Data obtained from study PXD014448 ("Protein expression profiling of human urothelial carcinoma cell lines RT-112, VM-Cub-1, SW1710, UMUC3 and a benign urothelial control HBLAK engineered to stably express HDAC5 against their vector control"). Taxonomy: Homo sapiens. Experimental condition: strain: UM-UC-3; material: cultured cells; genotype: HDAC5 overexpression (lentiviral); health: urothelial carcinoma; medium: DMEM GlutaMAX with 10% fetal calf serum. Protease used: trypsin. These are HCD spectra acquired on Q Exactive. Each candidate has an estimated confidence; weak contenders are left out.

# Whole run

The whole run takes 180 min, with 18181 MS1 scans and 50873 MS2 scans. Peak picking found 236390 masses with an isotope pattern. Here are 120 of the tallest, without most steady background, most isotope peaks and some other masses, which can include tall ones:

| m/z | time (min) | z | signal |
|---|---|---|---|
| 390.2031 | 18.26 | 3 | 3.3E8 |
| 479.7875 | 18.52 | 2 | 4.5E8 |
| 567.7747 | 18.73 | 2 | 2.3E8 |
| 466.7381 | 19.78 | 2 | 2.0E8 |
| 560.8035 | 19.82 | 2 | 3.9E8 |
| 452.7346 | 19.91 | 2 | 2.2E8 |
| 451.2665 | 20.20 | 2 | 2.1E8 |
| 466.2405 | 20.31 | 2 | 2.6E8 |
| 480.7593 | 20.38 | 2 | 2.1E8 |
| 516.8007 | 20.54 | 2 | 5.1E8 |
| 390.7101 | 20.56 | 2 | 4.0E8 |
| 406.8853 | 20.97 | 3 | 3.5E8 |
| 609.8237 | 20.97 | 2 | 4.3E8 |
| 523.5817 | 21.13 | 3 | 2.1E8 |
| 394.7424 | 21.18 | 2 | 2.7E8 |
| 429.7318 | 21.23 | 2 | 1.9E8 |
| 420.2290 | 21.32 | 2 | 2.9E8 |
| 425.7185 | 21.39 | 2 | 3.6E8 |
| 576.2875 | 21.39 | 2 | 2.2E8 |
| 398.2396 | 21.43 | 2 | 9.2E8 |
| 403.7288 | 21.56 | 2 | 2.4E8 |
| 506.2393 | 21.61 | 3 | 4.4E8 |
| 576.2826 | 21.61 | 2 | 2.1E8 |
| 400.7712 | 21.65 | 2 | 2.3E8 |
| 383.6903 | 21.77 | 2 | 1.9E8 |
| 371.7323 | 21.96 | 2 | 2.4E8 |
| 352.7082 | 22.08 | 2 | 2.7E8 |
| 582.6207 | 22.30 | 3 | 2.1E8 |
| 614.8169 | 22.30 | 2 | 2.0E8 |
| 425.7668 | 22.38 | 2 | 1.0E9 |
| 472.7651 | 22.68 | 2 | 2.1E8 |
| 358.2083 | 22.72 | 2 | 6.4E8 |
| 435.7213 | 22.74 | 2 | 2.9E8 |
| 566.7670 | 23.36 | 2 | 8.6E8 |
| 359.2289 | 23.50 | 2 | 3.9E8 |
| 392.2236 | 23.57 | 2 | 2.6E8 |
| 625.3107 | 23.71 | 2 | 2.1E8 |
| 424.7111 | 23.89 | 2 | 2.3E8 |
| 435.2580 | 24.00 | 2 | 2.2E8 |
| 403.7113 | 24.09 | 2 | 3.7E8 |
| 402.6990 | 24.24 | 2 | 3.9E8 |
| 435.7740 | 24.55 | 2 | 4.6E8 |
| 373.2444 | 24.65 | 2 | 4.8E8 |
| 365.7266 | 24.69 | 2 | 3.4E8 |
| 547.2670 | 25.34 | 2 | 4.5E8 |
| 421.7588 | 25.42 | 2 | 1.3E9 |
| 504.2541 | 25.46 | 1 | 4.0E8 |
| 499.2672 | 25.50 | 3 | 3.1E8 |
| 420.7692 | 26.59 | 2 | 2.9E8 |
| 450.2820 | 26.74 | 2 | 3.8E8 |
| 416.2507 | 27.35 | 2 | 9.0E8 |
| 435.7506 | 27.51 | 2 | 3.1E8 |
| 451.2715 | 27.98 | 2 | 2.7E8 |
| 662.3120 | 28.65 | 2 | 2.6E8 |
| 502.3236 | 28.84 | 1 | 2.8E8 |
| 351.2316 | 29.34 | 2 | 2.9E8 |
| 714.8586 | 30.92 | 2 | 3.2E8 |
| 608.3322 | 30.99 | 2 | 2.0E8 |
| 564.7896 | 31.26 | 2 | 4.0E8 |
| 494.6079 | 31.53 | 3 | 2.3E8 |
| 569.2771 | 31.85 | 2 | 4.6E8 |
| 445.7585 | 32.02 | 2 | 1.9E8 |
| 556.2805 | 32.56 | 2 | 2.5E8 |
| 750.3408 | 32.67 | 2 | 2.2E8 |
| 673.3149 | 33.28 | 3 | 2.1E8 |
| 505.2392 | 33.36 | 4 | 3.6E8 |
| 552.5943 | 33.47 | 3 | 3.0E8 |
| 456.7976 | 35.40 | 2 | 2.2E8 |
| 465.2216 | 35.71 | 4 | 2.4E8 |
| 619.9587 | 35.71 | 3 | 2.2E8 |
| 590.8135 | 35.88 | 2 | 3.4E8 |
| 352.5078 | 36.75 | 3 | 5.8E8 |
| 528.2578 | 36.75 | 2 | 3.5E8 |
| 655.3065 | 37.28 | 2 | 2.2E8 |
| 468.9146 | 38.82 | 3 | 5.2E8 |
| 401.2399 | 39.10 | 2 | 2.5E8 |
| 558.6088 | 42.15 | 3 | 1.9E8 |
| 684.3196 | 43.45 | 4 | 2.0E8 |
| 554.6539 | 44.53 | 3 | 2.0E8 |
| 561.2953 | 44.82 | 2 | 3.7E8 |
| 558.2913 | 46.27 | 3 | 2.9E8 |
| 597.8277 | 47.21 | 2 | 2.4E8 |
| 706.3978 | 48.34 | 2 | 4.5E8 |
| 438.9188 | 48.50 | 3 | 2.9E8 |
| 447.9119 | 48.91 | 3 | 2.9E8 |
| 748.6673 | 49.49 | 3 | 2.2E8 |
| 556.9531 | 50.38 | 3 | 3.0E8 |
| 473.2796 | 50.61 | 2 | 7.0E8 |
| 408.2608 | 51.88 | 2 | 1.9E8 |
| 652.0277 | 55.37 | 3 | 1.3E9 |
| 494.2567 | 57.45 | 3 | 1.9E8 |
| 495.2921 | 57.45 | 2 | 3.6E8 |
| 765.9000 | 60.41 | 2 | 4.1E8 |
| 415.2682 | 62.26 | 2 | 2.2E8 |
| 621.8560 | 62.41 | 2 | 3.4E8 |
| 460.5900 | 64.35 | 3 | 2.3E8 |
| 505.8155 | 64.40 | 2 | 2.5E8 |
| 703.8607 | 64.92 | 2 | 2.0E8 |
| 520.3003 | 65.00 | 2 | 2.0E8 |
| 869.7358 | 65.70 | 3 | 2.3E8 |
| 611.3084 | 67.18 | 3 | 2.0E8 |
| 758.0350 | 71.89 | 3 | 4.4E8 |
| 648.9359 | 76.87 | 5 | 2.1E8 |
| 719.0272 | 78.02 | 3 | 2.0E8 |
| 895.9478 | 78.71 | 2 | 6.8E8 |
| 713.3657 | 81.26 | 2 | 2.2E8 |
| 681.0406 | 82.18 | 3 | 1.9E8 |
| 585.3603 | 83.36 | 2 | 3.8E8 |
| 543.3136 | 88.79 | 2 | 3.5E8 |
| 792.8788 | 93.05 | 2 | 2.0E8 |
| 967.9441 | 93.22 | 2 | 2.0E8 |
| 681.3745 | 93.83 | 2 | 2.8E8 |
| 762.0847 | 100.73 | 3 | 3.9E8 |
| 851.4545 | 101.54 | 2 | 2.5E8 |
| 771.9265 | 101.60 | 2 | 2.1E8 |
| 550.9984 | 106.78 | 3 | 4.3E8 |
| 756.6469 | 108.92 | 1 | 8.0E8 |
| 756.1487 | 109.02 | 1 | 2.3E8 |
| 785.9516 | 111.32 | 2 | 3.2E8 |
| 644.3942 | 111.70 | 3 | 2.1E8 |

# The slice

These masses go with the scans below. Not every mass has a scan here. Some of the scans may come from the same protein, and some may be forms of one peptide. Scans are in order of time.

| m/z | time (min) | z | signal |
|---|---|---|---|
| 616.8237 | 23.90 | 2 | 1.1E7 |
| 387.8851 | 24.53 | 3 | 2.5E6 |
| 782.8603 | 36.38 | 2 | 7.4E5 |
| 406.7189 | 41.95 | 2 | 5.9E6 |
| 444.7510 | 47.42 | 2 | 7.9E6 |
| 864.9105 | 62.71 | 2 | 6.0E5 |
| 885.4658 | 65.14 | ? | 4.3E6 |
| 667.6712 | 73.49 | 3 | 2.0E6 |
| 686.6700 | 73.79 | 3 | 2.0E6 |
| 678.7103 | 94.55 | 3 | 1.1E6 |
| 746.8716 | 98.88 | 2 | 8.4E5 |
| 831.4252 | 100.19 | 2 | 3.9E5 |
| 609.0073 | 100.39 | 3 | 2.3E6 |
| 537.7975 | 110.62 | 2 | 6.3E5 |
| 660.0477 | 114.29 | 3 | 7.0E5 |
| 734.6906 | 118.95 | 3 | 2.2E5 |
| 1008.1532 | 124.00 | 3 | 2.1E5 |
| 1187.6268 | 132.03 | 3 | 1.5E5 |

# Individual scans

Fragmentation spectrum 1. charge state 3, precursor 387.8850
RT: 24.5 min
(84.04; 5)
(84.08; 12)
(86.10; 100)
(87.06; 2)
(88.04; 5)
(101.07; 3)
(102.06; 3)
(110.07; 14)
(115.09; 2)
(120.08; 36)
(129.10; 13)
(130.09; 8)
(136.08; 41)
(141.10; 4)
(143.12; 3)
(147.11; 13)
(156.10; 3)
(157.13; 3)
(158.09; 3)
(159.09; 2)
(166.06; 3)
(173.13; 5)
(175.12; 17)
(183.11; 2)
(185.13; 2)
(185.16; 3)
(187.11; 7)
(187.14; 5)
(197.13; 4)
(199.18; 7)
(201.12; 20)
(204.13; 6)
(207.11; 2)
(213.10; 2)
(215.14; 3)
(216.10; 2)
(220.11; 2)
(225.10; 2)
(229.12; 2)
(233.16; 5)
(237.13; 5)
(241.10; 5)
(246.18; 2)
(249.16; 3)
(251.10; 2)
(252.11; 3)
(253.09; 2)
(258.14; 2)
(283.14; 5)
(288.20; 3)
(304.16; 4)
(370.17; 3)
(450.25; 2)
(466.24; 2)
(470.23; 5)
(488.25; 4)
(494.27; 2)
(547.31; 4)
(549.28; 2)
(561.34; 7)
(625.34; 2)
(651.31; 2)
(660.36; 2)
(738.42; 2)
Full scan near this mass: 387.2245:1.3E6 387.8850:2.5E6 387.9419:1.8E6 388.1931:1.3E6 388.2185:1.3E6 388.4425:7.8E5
Assigned peaks: imm L/I at 86.10; imm Y at 136.08; imm F at 120.08; imm H at 110.07; y1 at 147.11; y1-18 at 129.10; imm K-17 at 84.08; y1-17 at 130.09; a2 at 233.16; internal NH at 252.11; imm N at 87.06; y4-17 at 494.27; y5 at 625.34; y6 at 738.42
Candidate: IFYINHNIK (probable)
From: E3 ubiquitin-protein ligase NEDD4 (NEDD4, P46934)

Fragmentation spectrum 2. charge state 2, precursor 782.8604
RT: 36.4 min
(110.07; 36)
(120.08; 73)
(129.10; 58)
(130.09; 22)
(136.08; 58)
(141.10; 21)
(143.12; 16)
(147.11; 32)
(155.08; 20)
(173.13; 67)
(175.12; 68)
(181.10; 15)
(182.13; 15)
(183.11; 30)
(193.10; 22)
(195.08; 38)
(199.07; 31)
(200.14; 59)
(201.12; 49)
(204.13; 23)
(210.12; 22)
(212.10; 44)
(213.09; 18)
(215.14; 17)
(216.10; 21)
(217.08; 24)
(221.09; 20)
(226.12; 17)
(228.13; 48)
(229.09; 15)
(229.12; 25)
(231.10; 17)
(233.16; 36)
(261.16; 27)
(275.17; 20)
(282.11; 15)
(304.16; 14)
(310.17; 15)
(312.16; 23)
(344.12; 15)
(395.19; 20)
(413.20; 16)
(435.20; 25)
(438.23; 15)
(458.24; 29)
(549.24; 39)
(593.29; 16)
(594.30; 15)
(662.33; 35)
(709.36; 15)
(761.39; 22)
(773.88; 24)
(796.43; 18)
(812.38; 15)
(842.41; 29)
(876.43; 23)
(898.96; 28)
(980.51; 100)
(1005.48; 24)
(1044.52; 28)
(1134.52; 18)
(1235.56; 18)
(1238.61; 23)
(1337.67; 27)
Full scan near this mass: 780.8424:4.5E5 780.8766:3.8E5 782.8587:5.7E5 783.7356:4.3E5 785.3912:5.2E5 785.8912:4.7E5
Assigned peaks: y1-18 at 129.10; y4 at 549.24; y5 at 662.33; y1 at 147.11; b2-18 at 199.07; y3 at 435.20; b2 at 217.08; y8 at 1005.48; y7 at 876.43; b3-18 at 312.16; y6 at 761.39; y1-17 at 130.09; y2 at 275.17; y9 at 1134.52; y10 at 1235.56; b4-18 at 413.20
Candidate: ESLTEEDVLNC[Carbamidomethyl]QK (confident)
From: Integrator complex subunit 13 (INTS13, Q9NVM9)

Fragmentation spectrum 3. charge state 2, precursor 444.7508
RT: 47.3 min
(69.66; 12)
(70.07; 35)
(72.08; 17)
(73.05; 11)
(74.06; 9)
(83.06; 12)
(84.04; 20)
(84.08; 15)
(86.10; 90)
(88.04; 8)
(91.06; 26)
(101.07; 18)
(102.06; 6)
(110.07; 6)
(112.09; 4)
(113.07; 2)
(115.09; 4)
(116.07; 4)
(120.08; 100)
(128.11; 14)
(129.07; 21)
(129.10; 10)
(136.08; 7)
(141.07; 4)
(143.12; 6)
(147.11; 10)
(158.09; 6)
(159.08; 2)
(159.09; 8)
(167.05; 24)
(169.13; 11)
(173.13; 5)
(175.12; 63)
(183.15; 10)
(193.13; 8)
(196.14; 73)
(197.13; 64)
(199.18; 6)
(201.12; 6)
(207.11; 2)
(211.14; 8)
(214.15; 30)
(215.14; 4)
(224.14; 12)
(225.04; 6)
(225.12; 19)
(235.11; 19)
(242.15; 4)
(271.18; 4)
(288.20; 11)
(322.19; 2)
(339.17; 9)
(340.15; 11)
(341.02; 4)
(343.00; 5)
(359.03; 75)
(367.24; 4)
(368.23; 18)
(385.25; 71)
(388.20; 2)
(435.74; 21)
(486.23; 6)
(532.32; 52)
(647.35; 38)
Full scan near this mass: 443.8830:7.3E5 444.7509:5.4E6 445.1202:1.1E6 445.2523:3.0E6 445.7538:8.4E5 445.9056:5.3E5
Assigned peaks: imm F at 120.08; imm L/I at 86.10; y3 at 385.25; y1 at 175.12; y4 at 532.32; y5 at 647.35; imm P at 70.07; a2 at 214.15; prec-18^2 at 435.74; imm Q-17 at 84.04; b2-17 at 225.12; y3-17 at 368.23; a1 at 101.07; b2-18 at 224.14; b3-17 at 340.15; y2 at 288.20; internal PL-28 at 183.15; b3-18 at 339.17; internal PL at 211.14; imm D at 88.04; y1-17 at 158.09; b4-18 at 486.23; y2-17 at 271.18; imm R-17 at 112.09; b2 at 242.15; y3-18 at 367.24
Candidate: QIDFPLR (confident)
From: Insulin-like growth factor 2 mRNA-binding protein 2 (IGF2BP2, Q9Y6M1)

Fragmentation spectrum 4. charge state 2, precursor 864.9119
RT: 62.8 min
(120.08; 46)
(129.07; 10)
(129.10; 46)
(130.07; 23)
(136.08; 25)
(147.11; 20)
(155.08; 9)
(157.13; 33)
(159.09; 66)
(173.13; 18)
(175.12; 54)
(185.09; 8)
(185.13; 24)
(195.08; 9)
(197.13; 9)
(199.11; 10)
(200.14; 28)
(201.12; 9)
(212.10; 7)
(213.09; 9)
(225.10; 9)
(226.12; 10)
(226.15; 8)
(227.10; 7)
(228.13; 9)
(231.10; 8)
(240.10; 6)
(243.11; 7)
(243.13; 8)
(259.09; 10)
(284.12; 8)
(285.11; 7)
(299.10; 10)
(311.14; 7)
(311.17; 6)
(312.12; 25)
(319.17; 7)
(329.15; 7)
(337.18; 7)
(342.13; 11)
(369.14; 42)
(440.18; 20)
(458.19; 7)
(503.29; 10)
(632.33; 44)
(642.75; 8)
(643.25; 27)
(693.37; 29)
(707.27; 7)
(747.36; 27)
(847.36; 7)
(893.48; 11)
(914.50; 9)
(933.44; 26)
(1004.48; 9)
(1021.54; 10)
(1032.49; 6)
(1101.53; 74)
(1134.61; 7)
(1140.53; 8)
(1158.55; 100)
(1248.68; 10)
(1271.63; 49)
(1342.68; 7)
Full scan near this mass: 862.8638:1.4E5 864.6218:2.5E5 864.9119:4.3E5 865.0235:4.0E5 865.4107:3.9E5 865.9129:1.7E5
Assigned peaks: y10 at 1158.55; y9 at 1101.53; imm W at 159.09; y1 at 175.12; y11 at 1271.63; y5 at 632.33; b4-18 at 369.14; internal AL-28 at 157.13; y6 at 747.36; y7 at 933.44; b3-18 at 312.12; internal AL at 185.13; b5-18 at 440.18; internal AG at 129.07; internal GPA at 226.12; y4 at 503.29; b2 at 259.09; internal GP at 155.08; y8 at 1004.48; a2 at 231.10; y10-18 at 1140.53; b5 at 458.19; internal EAGA at 329.15; y12 at 1342.68
Candidate: EEAGALGPAWDESQLR (confident)
From: Hypoxia-inducible factor 1-alpha inhibitor (HIF1AN, Q9NWT6)

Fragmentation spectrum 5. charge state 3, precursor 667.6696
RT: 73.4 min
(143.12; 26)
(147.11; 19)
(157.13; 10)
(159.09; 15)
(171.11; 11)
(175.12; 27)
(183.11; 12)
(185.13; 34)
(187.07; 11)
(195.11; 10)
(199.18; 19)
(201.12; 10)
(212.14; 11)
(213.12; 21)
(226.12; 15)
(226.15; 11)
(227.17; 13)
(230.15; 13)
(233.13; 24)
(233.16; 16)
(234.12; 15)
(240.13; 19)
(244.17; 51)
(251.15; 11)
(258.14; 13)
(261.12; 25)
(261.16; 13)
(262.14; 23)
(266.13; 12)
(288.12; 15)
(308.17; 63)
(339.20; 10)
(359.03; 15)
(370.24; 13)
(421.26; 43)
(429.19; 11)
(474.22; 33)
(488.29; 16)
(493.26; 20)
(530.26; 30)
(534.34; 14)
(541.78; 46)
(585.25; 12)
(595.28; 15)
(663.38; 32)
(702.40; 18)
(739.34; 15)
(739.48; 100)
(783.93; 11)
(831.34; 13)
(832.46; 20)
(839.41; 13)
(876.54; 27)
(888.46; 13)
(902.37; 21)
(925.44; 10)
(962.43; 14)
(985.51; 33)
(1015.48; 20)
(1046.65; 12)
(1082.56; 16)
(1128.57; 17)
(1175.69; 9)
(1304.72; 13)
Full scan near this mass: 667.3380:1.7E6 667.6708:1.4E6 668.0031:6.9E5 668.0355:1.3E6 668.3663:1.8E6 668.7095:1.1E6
Assigned peaks: y4 at 530.26; y1 at 175.12; y8 at 902.37; y9 at 1015.48; y10 at 1128.57; b11-17 at 1082.56; y7 at 831.34
Candidate: AAVQELSSSILAGEDPEER (probable)
From: Presenilin-1 (PSEN1, P49768)

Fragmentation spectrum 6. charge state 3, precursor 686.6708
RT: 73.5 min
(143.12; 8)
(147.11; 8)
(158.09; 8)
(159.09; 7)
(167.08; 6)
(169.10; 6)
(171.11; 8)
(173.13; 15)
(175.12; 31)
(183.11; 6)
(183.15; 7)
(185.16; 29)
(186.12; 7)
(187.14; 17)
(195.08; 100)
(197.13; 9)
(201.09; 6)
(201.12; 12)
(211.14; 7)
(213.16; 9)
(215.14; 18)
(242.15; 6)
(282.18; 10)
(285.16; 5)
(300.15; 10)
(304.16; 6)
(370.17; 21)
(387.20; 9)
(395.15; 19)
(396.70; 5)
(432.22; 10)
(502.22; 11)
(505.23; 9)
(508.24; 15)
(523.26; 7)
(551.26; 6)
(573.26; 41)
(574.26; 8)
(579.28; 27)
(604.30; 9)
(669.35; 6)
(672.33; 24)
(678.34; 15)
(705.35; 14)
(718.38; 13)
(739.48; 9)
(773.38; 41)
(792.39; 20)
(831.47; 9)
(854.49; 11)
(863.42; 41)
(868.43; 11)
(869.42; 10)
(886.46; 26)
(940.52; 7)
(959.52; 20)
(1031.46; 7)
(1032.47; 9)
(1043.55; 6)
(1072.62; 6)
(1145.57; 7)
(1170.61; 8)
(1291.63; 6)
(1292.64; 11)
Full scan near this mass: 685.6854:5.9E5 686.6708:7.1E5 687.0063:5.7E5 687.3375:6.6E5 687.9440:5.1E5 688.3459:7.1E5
Assigned peaks: y1 at 175.12; b13-17^2 at 869.42; y1-17 at 158.09; imm W at 159.09; y8 at 1145.57; y2 at 304.16
Candidate: QEQLEREQLEWERER (unlikely) / [Carbamidomethyl]-AAVQELSSSILAGEDPEER (unlikely) / AAVQE[Carbamidomethyl]LSSSILAGEDPEER (unlikely)

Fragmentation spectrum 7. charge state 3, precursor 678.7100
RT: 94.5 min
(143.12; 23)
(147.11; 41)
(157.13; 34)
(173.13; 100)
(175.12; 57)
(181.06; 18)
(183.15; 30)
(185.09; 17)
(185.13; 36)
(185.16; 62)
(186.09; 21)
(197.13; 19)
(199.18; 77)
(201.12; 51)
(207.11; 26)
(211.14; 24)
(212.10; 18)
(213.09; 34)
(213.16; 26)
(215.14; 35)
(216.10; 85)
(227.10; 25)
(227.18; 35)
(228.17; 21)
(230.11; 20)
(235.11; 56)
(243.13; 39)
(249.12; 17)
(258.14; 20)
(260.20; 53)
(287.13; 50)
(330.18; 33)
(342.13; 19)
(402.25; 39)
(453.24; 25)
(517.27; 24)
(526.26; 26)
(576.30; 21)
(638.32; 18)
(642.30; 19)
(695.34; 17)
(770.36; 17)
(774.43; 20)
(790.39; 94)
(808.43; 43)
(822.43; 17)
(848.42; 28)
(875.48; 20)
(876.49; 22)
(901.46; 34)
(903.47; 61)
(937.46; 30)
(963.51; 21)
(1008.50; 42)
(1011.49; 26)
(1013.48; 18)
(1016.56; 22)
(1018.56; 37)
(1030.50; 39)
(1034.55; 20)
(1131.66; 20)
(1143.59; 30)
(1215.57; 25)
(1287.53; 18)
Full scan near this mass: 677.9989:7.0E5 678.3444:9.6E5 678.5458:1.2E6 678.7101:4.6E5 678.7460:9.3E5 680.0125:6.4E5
Assigned peaks: y6 at 790.39; y7 at 903.47; y1 at 175.12; b7 at 808.43; y3 at 402.25; b9 at 1018.56; b2-17 at 213.09; b8^2 at 453.24; y4 at 517.27; y8 at 1016.56; b2 at 230.11; b10 at 1131.66; b2-18 at 212.10; b6 at 695.34
Candidate: TQLQHSLPLLLIC[Carbamidomethyl]DNLR (confident)
From: rRNA methyltransferase 3, mitochondrial (MRM3, Q9HC36)

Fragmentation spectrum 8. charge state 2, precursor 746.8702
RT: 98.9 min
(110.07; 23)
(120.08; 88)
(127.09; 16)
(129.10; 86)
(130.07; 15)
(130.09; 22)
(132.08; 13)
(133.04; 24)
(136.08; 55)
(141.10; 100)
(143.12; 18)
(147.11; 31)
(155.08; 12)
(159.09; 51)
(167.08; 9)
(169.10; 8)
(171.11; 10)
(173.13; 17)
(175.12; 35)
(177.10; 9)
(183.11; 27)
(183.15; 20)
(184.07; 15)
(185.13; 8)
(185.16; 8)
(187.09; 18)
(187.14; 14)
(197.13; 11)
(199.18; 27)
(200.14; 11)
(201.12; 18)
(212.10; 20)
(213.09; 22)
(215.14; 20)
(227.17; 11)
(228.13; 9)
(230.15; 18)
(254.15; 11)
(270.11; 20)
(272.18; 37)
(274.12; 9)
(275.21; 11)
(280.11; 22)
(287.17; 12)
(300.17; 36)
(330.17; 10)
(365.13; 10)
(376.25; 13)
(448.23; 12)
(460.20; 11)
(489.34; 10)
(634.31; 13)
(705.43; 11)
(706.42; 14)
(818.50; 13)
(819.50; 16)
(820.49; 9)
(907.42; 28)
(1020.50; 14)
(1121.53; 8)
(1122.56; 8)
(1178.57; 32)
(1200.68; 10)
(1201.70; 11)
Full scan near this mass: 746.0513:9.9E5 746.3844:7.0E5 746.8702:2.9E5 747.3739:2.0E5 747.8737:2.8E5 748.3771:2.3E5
Assigned peaks: imm W at 159.09; y1 at 175.12; y9 at 1178.57; y6 at 907.42; imm C(cam) at 133.04; b3-18 at 184.07; y7 at 1020.50; y4 at 634.31; y3 at 448.23; y8 at 1121.53
Candidate: GSGLGTIC[Carbamidomethyl]LWSWR (confident)
From: Leucine-rich repeat and WD repeat-containing protein 1 (LRWD1, Q9UFC0)

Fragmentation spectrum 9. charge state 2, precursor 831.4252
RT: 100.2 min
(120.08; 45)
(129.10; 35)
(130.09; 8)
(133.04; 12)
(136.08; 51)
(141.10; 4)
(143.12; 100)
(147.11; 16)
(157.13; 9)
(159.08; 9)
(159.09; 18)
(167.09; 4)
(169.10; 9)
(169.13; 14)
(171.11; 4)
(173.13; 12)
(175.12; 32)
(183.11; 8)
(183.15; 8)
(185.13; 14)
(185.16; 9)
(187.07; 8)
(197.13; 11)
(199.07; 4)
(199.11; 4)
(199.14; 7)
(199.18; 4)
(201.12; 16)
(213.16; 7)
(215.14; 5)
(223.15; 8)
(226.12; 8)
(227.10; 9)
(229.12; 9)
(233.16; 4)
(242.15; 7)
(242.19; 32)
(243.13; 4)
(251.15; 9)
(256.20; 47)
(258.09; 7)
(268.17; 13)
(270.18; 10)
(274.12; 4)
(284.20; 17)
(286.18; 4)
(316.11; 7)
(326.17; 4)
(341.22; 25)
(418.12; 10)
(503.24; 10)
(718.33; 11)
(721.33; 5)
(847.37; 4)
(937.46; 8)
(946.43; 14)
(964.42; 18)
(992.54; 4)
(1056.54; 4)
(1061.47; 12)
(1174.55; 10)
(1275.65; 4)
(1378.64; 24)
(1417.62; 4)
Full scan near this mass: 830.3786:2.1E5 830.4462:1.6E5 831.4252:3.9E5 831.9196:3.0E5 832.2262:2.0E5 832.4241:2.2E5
Assigned peaks: a1 at 143.12; a2 at 256.20; imm F at 120.08; y1 at 175.12; b3 at 341.22; y12 at 1378.64; b2 at 284.20; internal LD-28 at 201.12; y8 at 946.43; y9 at 1061.47; imm C(cam) at 133.04; y6 at 718.33; y10 at 1174.55; y4 at 503.24; internal LD at 229.12; internal PC[Carbamidomethyl] at 258.09; b1 at 171.11; internal TP at 199.11; y7 at 847.37
Candidate: [Carbamidomethyl]-LLGFLDVENTPC[Carbamidomethyl]AR (likely)
From: Cytochrome c oxidase assembly protein COX20, mitochondrial (COX20, Q5RI15), if the peptide is right

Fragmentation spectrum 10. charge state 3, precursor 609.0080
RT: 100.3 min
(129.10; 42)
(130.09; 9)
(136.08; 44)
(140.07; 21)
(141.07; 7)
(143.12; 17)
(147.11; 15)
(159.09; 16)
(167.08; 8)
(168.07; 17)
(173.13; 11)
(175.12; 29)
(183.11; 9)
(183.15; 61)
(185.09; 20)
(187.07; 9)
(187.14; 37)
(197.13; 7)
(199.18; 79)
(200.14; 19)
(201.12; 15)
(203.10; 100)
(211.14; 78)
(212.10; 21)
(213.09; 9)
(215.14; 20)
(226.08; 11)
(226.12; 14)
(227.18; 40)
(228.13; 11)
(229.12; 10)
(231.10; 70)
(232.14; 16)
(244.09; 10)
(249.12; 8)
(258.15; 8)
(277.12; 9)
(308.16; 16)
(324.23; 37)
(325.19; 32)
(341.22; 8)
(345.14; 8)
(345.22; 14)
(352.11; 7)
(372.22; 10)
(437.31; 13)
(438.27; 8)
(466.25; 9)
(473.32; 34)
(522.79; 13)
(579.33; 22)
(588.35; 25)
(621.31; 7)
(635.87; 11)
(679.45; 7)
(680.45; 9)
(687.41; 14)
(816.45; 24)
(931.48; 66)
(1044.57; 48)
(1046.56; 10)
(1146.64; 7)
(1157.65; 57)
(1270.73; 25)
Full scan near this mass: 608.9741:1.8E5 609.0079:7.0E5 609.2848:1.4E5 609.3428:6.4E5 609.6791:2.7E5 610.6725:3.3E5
Assigned peaks: a2 at 203.10; internal LI-28 at 199.18; internal PL at 211.14; b2 at 231.10; y8 at 931.48; internal PL-28 at 183.15; y10 at 1157.65; y9 at 1044.57; internal LI at 227.18; internal PLI at 324.23; y4 at 473.32; internal NPL at 325.19; y1 at 175.12; y11 at 1270.73; y5 at 588.35; y7 at 816.45; y10^2 at 579.33; internal NP at 212.10; y2 at 232.14; internal ID-28 at 201.12; y3 at 345.22; y6 at 687.41; internal PLIL at 437.31; y9^2 at 522.79; y11^2 at 635.87; internal EN-18 at 226.08; internal EN at 244.09; internal ID at 229.12; b2-18 at 213.09; y8^2 at 466.25; b3 at 345.14; internal NPLI at 438.27
Candidate: TENPLILIDEVDKIGR (confident)
From: Lon protease homolog, mitochondrial (LONP1, P36776)

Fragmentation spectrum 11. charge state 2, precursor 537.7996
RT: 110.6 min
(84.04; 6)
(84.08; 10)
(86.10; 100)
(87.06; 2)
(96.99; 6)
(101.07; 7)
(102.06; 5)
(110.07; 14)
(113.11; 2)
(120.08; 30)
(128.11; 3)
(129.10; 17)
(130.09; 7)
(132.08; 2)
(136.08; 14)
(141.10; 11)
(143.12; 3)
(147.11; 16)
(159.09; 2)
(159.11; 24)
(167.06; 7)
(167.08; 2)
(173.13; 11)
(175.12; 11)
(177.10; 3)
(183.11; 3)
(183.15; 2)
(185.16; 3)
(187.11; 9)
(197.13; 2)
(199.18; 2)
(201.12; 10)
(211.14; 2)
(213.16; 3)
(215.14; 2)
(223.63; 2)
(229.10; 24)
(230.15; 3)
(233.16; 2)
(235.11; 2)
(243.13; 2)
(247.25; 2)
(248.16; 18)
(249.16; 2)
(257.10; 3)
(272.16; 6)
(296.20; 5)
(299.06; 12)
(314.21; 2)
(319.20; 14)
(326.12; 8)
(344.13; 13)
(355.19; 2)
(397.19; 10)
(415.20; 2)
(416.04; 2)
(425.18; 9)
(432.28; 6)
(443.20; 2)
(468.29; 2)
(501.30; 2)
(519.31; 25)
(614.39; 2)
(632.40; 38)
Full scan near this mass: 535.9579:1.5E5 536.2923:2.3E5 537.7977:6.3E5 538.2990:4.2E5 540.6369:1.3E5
Assigned peaks: imm L/I at 86.10; y6 at 632.40; y5 at 519.31; internal SV-28 at 159.11; a2 at 229.10; y2 at 248.16; y1-18 at 129.10; y1 at 147.11; y3 at 319.20; b3 at 344.13; internal LS-28 at 173.13; internal LS at 201.12; imm K-17 at 84.08; b4-18 at 425.18; internal SV at 187.11; b3-18 at 326.12; y1-17 at 130.09; y4 at 432.28; internal SLA at 272.16; internal ISL-18 at 296.20; y2-18 at 230.15; internal VI-28 at 185.16; internal VI at 213.16; b2 at 257.10; internal LS-18 at 183.11; y6-18 at 614.39; internal ISL at 314.21; y5-18 at 501.30
Candidate: C[Pyro-carbamidomethyl]LSVISLATK (likely)
From: Wings apart-like protein homolog (WAPL, Q7Z5K2), if the peptide is right

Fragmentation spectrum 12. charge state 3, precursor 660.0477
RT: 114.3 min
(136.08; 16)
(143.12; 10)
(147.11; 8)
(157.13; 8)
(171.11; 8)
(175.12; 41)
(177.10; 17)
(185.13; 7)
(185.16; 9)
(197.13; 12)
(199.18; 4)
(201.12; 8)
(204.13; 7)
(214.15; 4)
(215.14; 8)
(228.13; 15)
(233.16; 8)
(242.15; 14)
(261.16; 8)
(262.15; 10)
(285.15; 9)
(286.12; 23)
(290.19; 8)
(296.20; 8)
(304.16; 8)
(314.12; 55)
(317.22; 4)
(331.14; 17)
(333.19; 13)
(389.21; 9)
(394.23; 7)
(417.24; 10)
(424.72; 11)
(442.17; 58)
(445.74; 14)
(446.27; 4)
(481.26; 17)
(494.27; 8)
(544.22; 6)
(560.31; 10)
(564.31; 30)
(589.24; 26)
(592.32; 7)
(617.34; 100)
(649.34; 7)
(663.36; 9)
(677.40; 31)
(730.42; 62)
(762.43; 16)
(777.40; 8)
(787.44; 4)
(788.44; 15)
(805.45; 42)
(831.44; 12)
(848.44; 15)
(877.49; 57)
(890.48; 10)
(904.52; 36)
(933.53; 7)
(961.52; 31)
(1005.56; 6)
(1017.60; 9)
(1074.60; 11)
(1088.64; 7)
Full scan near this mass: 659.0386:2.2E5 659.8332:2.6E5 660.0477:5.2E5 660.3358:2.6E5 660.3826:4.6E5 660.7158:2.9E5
Assigned peaks: y6 at 805.45; y1 at 175.12; y7 at 904.52; b10 at 961.52; y5 at 677.40; y4 at 564.31; b10^2 at 481.26; b8 at 762.43; b3 at 228.13; y6-17 at 788.44; b9^2 at 445.74; b11 at 1074.60; b9 at 890.48; y3 at 417.24; a2 at 143.12; b7 at 663.36; internal GQV at 285.15; y8 at 1017.60; y2 at 304.16; b2 at 171.11; y9 at 1088.64; a10 at 933.53; b6 at 592.32; y6-18^2 at 394.23; y6-18 at 787.44
Candidate: IGGQVHAVQALVQLFLER (confident)
From: Wings apart-like protein homolog (WAPL, Q7Z5K2)

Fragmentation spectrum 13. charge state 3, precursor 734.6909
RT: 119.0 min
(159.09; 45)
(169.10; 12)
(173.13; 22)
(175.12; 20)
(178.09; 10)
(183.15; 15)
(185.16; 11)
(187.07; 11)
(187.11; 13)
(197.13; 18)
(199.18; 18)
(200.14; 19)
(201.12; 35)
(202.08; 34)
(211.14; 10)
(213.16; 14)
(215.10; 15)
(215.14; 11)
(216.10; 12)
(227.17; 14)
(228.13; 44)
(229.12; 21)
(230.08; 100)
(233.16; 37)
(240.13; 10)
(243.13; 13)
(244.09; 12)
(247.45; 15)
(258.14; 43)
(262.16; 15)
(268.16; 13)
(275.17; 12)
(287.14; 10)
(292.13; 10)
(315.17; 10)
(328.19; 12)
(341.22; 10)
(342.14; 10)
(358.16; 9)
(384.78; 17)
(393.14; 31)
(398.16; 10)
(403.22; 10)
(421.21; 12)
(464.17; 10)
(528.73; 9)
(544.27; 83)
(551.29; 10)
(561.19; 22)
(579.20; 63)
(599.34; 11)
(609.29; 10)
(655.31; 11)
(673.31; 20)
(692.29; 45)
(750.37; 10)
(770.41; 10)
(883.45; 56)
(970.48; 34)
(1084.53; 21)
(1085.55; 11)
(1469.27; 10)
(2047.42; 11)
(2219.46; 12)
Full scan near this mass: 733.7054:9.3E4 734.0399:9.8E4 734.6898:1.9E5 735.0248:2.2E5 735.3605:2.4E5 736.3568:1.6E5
Assigned peaks: b2 at 230.08; y5 at 544.27; b5 at 579.20; y8 at 883.45; b6 at 692.29; internal LN at 228.13; y2-17 at 258.14; internal DI-28 at 201.12; y9 at 970.48; a2 at 202.08; b3 at 393.14; b5-18 at 561.19; y10 at 1084.53; internal DI at 229.12; y6 at 673.31; internal LN-28 at 200.14; internal VD at 215.10; internal PL-28 at 183.15; internal IV at 213.16; internal LE at 243.13; internal VD-28 at 187.11; internal DQ at 244.09; internal DIV at 328.19; y2 at 275.17; internal DQ-28 at 216.10; y6-18 at 655.31; internal LE-28 at 215.14; internal IV-28 at 185.16; internal AD at 187.07; internal PL at 211.14; internal PLEGPD at 609.29; internal GYA at 292.13
Candidate: [Carbamidomethyl]-DGYADIVDVLNSPLEGPDQK (likely)
From: Acyl-coenzyme A thioesterase 1 (ACOT1, Q86TX2) (or a close relative), if the peptide is right

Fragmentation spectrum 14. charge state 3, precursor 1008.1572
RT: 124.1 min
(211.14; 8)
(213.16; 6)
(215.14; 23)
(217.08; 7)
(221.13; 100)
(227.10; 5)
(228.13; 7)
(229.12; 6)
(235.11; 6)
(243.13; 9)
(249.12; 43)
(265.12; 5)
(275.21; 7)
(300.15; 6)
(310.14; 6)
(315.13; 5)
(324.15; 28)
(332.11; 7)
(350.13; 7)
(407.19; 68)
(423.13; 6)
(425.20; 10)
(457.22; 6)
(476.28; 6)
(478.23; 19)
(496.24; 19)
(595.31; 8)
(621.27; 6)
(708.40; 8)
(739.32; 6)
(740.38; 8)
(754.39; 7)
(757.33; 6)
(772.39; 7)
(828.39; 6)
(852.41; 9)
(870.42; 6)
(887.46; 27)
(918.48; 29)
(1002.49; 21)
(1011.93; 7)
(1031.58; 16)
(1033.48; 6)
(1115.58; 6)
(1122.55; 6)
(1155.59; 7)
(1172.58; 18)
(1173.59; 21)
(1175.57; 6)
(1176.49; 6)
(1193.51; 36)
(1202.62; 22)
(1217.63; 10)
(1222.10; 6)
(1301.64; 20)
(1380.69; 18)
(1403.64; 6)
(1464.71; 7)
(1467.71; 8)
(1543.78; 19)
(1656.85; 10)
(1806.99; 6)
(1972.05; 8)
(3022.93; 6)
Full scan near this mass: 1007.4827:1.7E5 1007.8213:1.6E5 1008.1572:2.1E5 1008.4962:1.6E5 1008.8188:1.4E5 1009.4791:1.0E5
Assigned peaks: a2 at 221.13; b2 at 249.12; y9 at 918.48; y13 at 1543.78; y12 at 1380.69; y10 at 1031.58; y11 at 1217.63; y14 at 1656.85; y2 at 275.21; internal IGG at 228.13; y13^2 at 772.39; internal GGEA at 315.13
Candidate: TFLDDSGSLNWEIYYWIGGEATLDKK selected as M+1 (possible) / TFLDDSGSLN[Deamidated]WEIYYWIGGEATLDKK (unlikely)
From: Protein flightless-1 homolog (FLII, Q13045)

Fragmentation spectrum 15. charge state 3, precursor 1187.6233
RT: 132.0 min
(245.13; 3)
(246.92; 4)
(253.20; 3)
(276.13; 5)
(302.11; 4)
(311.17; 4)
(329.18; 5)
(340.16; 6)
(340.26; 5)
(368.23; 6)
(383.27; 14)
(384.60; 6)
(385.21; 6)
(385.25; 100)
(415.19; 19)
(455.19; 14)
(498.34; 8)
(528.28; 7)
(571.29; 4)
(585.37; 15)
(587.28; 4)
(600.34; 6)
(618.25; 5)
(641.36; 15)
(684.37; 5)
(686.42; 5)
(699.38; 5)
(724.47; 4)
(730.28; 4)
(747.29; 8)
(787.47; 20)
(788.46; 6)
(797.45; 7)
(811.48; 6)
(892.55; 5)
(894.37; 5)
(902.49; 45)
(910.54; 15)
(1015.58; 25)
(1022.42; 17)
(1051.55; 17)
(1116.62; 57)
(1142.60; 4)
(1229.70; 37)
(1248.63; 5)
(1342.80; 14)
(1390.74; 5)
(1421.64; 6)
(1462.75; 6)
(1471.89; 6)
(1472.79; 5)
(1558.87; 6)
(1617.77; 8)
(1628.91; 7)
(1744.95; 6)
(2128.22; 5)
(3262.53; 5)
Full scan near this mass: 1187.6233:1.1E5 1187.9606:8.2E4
Assigned peaks: y3 at 385.25; y10 at 1116.62; y8 at 902.49; y11 at 1229.70; y9 at 1015.58; y7 at 787.47; internal LWD at 415.19; y5 at 585.37; b5 at 641.36; b8 at 910.54; y12 at 1342.80; y4 at 498.34; internal ILWD at 528.28; y15 at 1628.91; internal DIGV at 385.21; y3-17 at 368.23; b7 at 811.48; y6 at 686.42; internal SQL at 329.18; internal FQ at 276.13; b3 at 340.26; internal WD at 302.11; internal SQL-18 at 311.17
Candidate: IILWDIGVPN[Deamidated]QDYEFQASQLLTLDTTSIPLR (unlikely) / IILWDIGVPNQDYEFQASQLLTLDTTSIPLR selected as M+1 (unlikely) / IILWDIGVPNQDYEFQASQ[Deamidated]LLTLDTTSIPLR (unlikely) / IILWDIGVPNQDYEFQ[Deamidated]ASQLLTLDTTSIPLR (unlikely)
From: Leucine-rich repeat and WD repeat-containing protein 1 (LRWD1, Q9UFC0), if the peptide is right

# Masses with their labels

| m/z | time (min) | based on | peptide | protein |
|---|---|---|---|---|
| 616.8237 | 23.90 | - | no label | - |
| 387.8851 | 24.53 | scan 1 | IFYINHNIK | NEDD4 |
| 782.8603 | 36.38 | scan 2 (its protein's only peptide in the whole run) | ESLTEEDVLNC[Carbamidomethyl]QK | INTS13 (rests on one peptide) |
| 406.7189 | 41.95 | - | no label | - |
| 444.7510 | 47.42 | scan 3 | QIDFPLR | IGF2BP2 |
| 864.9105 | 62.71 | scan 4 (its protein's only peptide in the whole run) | EEAGALGPAWDESQLR | HIF1AN (rests on one peptide) |
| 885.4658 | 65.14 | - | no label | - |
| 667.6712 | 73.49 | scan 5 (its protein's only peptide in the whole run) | AAVQELSSSILAGEDPEER | PSEN1 (rests on one peptide) |
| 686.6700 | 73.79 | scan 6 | QEQLEREQLEWERER (only a guess) | - |
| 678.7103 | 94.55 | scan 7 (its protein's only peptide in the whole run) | TQLQHSLPLLLIC[Carbamidomethyl]DNLR | MRM3 (rests on one peptide) |
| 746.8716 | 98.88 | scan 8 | GSGLGTIC[Carbamidomethyl]LWSWR | LRWD1 |
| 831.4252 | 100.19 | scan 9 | [Carbamidomethyl]-LLGFLDVENTPC[Carbamidomethyl]AR (uncertain) | COX20, if the peptide is right |
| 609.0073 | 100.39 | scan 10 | TENPLILIDEVDKIGR | LONP1 |
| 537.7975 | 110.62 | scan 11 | C[Pyro-carbamidomethyl]LSVISLATK (uncertain) | WAPL, if the peptide is right |
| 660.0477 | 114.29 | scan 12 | IGGQVHAVQALVQLFLER | WAPL |
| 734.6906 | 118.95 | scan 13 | [Carbamidomethyl]-DGYADIVDVLNSPLEGPDQK (uncertain) | ACOT1 (or a close relative), if the peptide is right |
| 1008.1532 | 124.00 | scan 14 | TFLDDSGSLNWEIYYWIGGEATLDKK selected as M+1 (uncertain) | FLII |
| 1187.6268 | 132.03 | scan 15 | IILWDIGVPN[Deamidated]QDYEFQASQLLTLDTTSIPLR (only a guess) | LRWD1, if the peptide is right |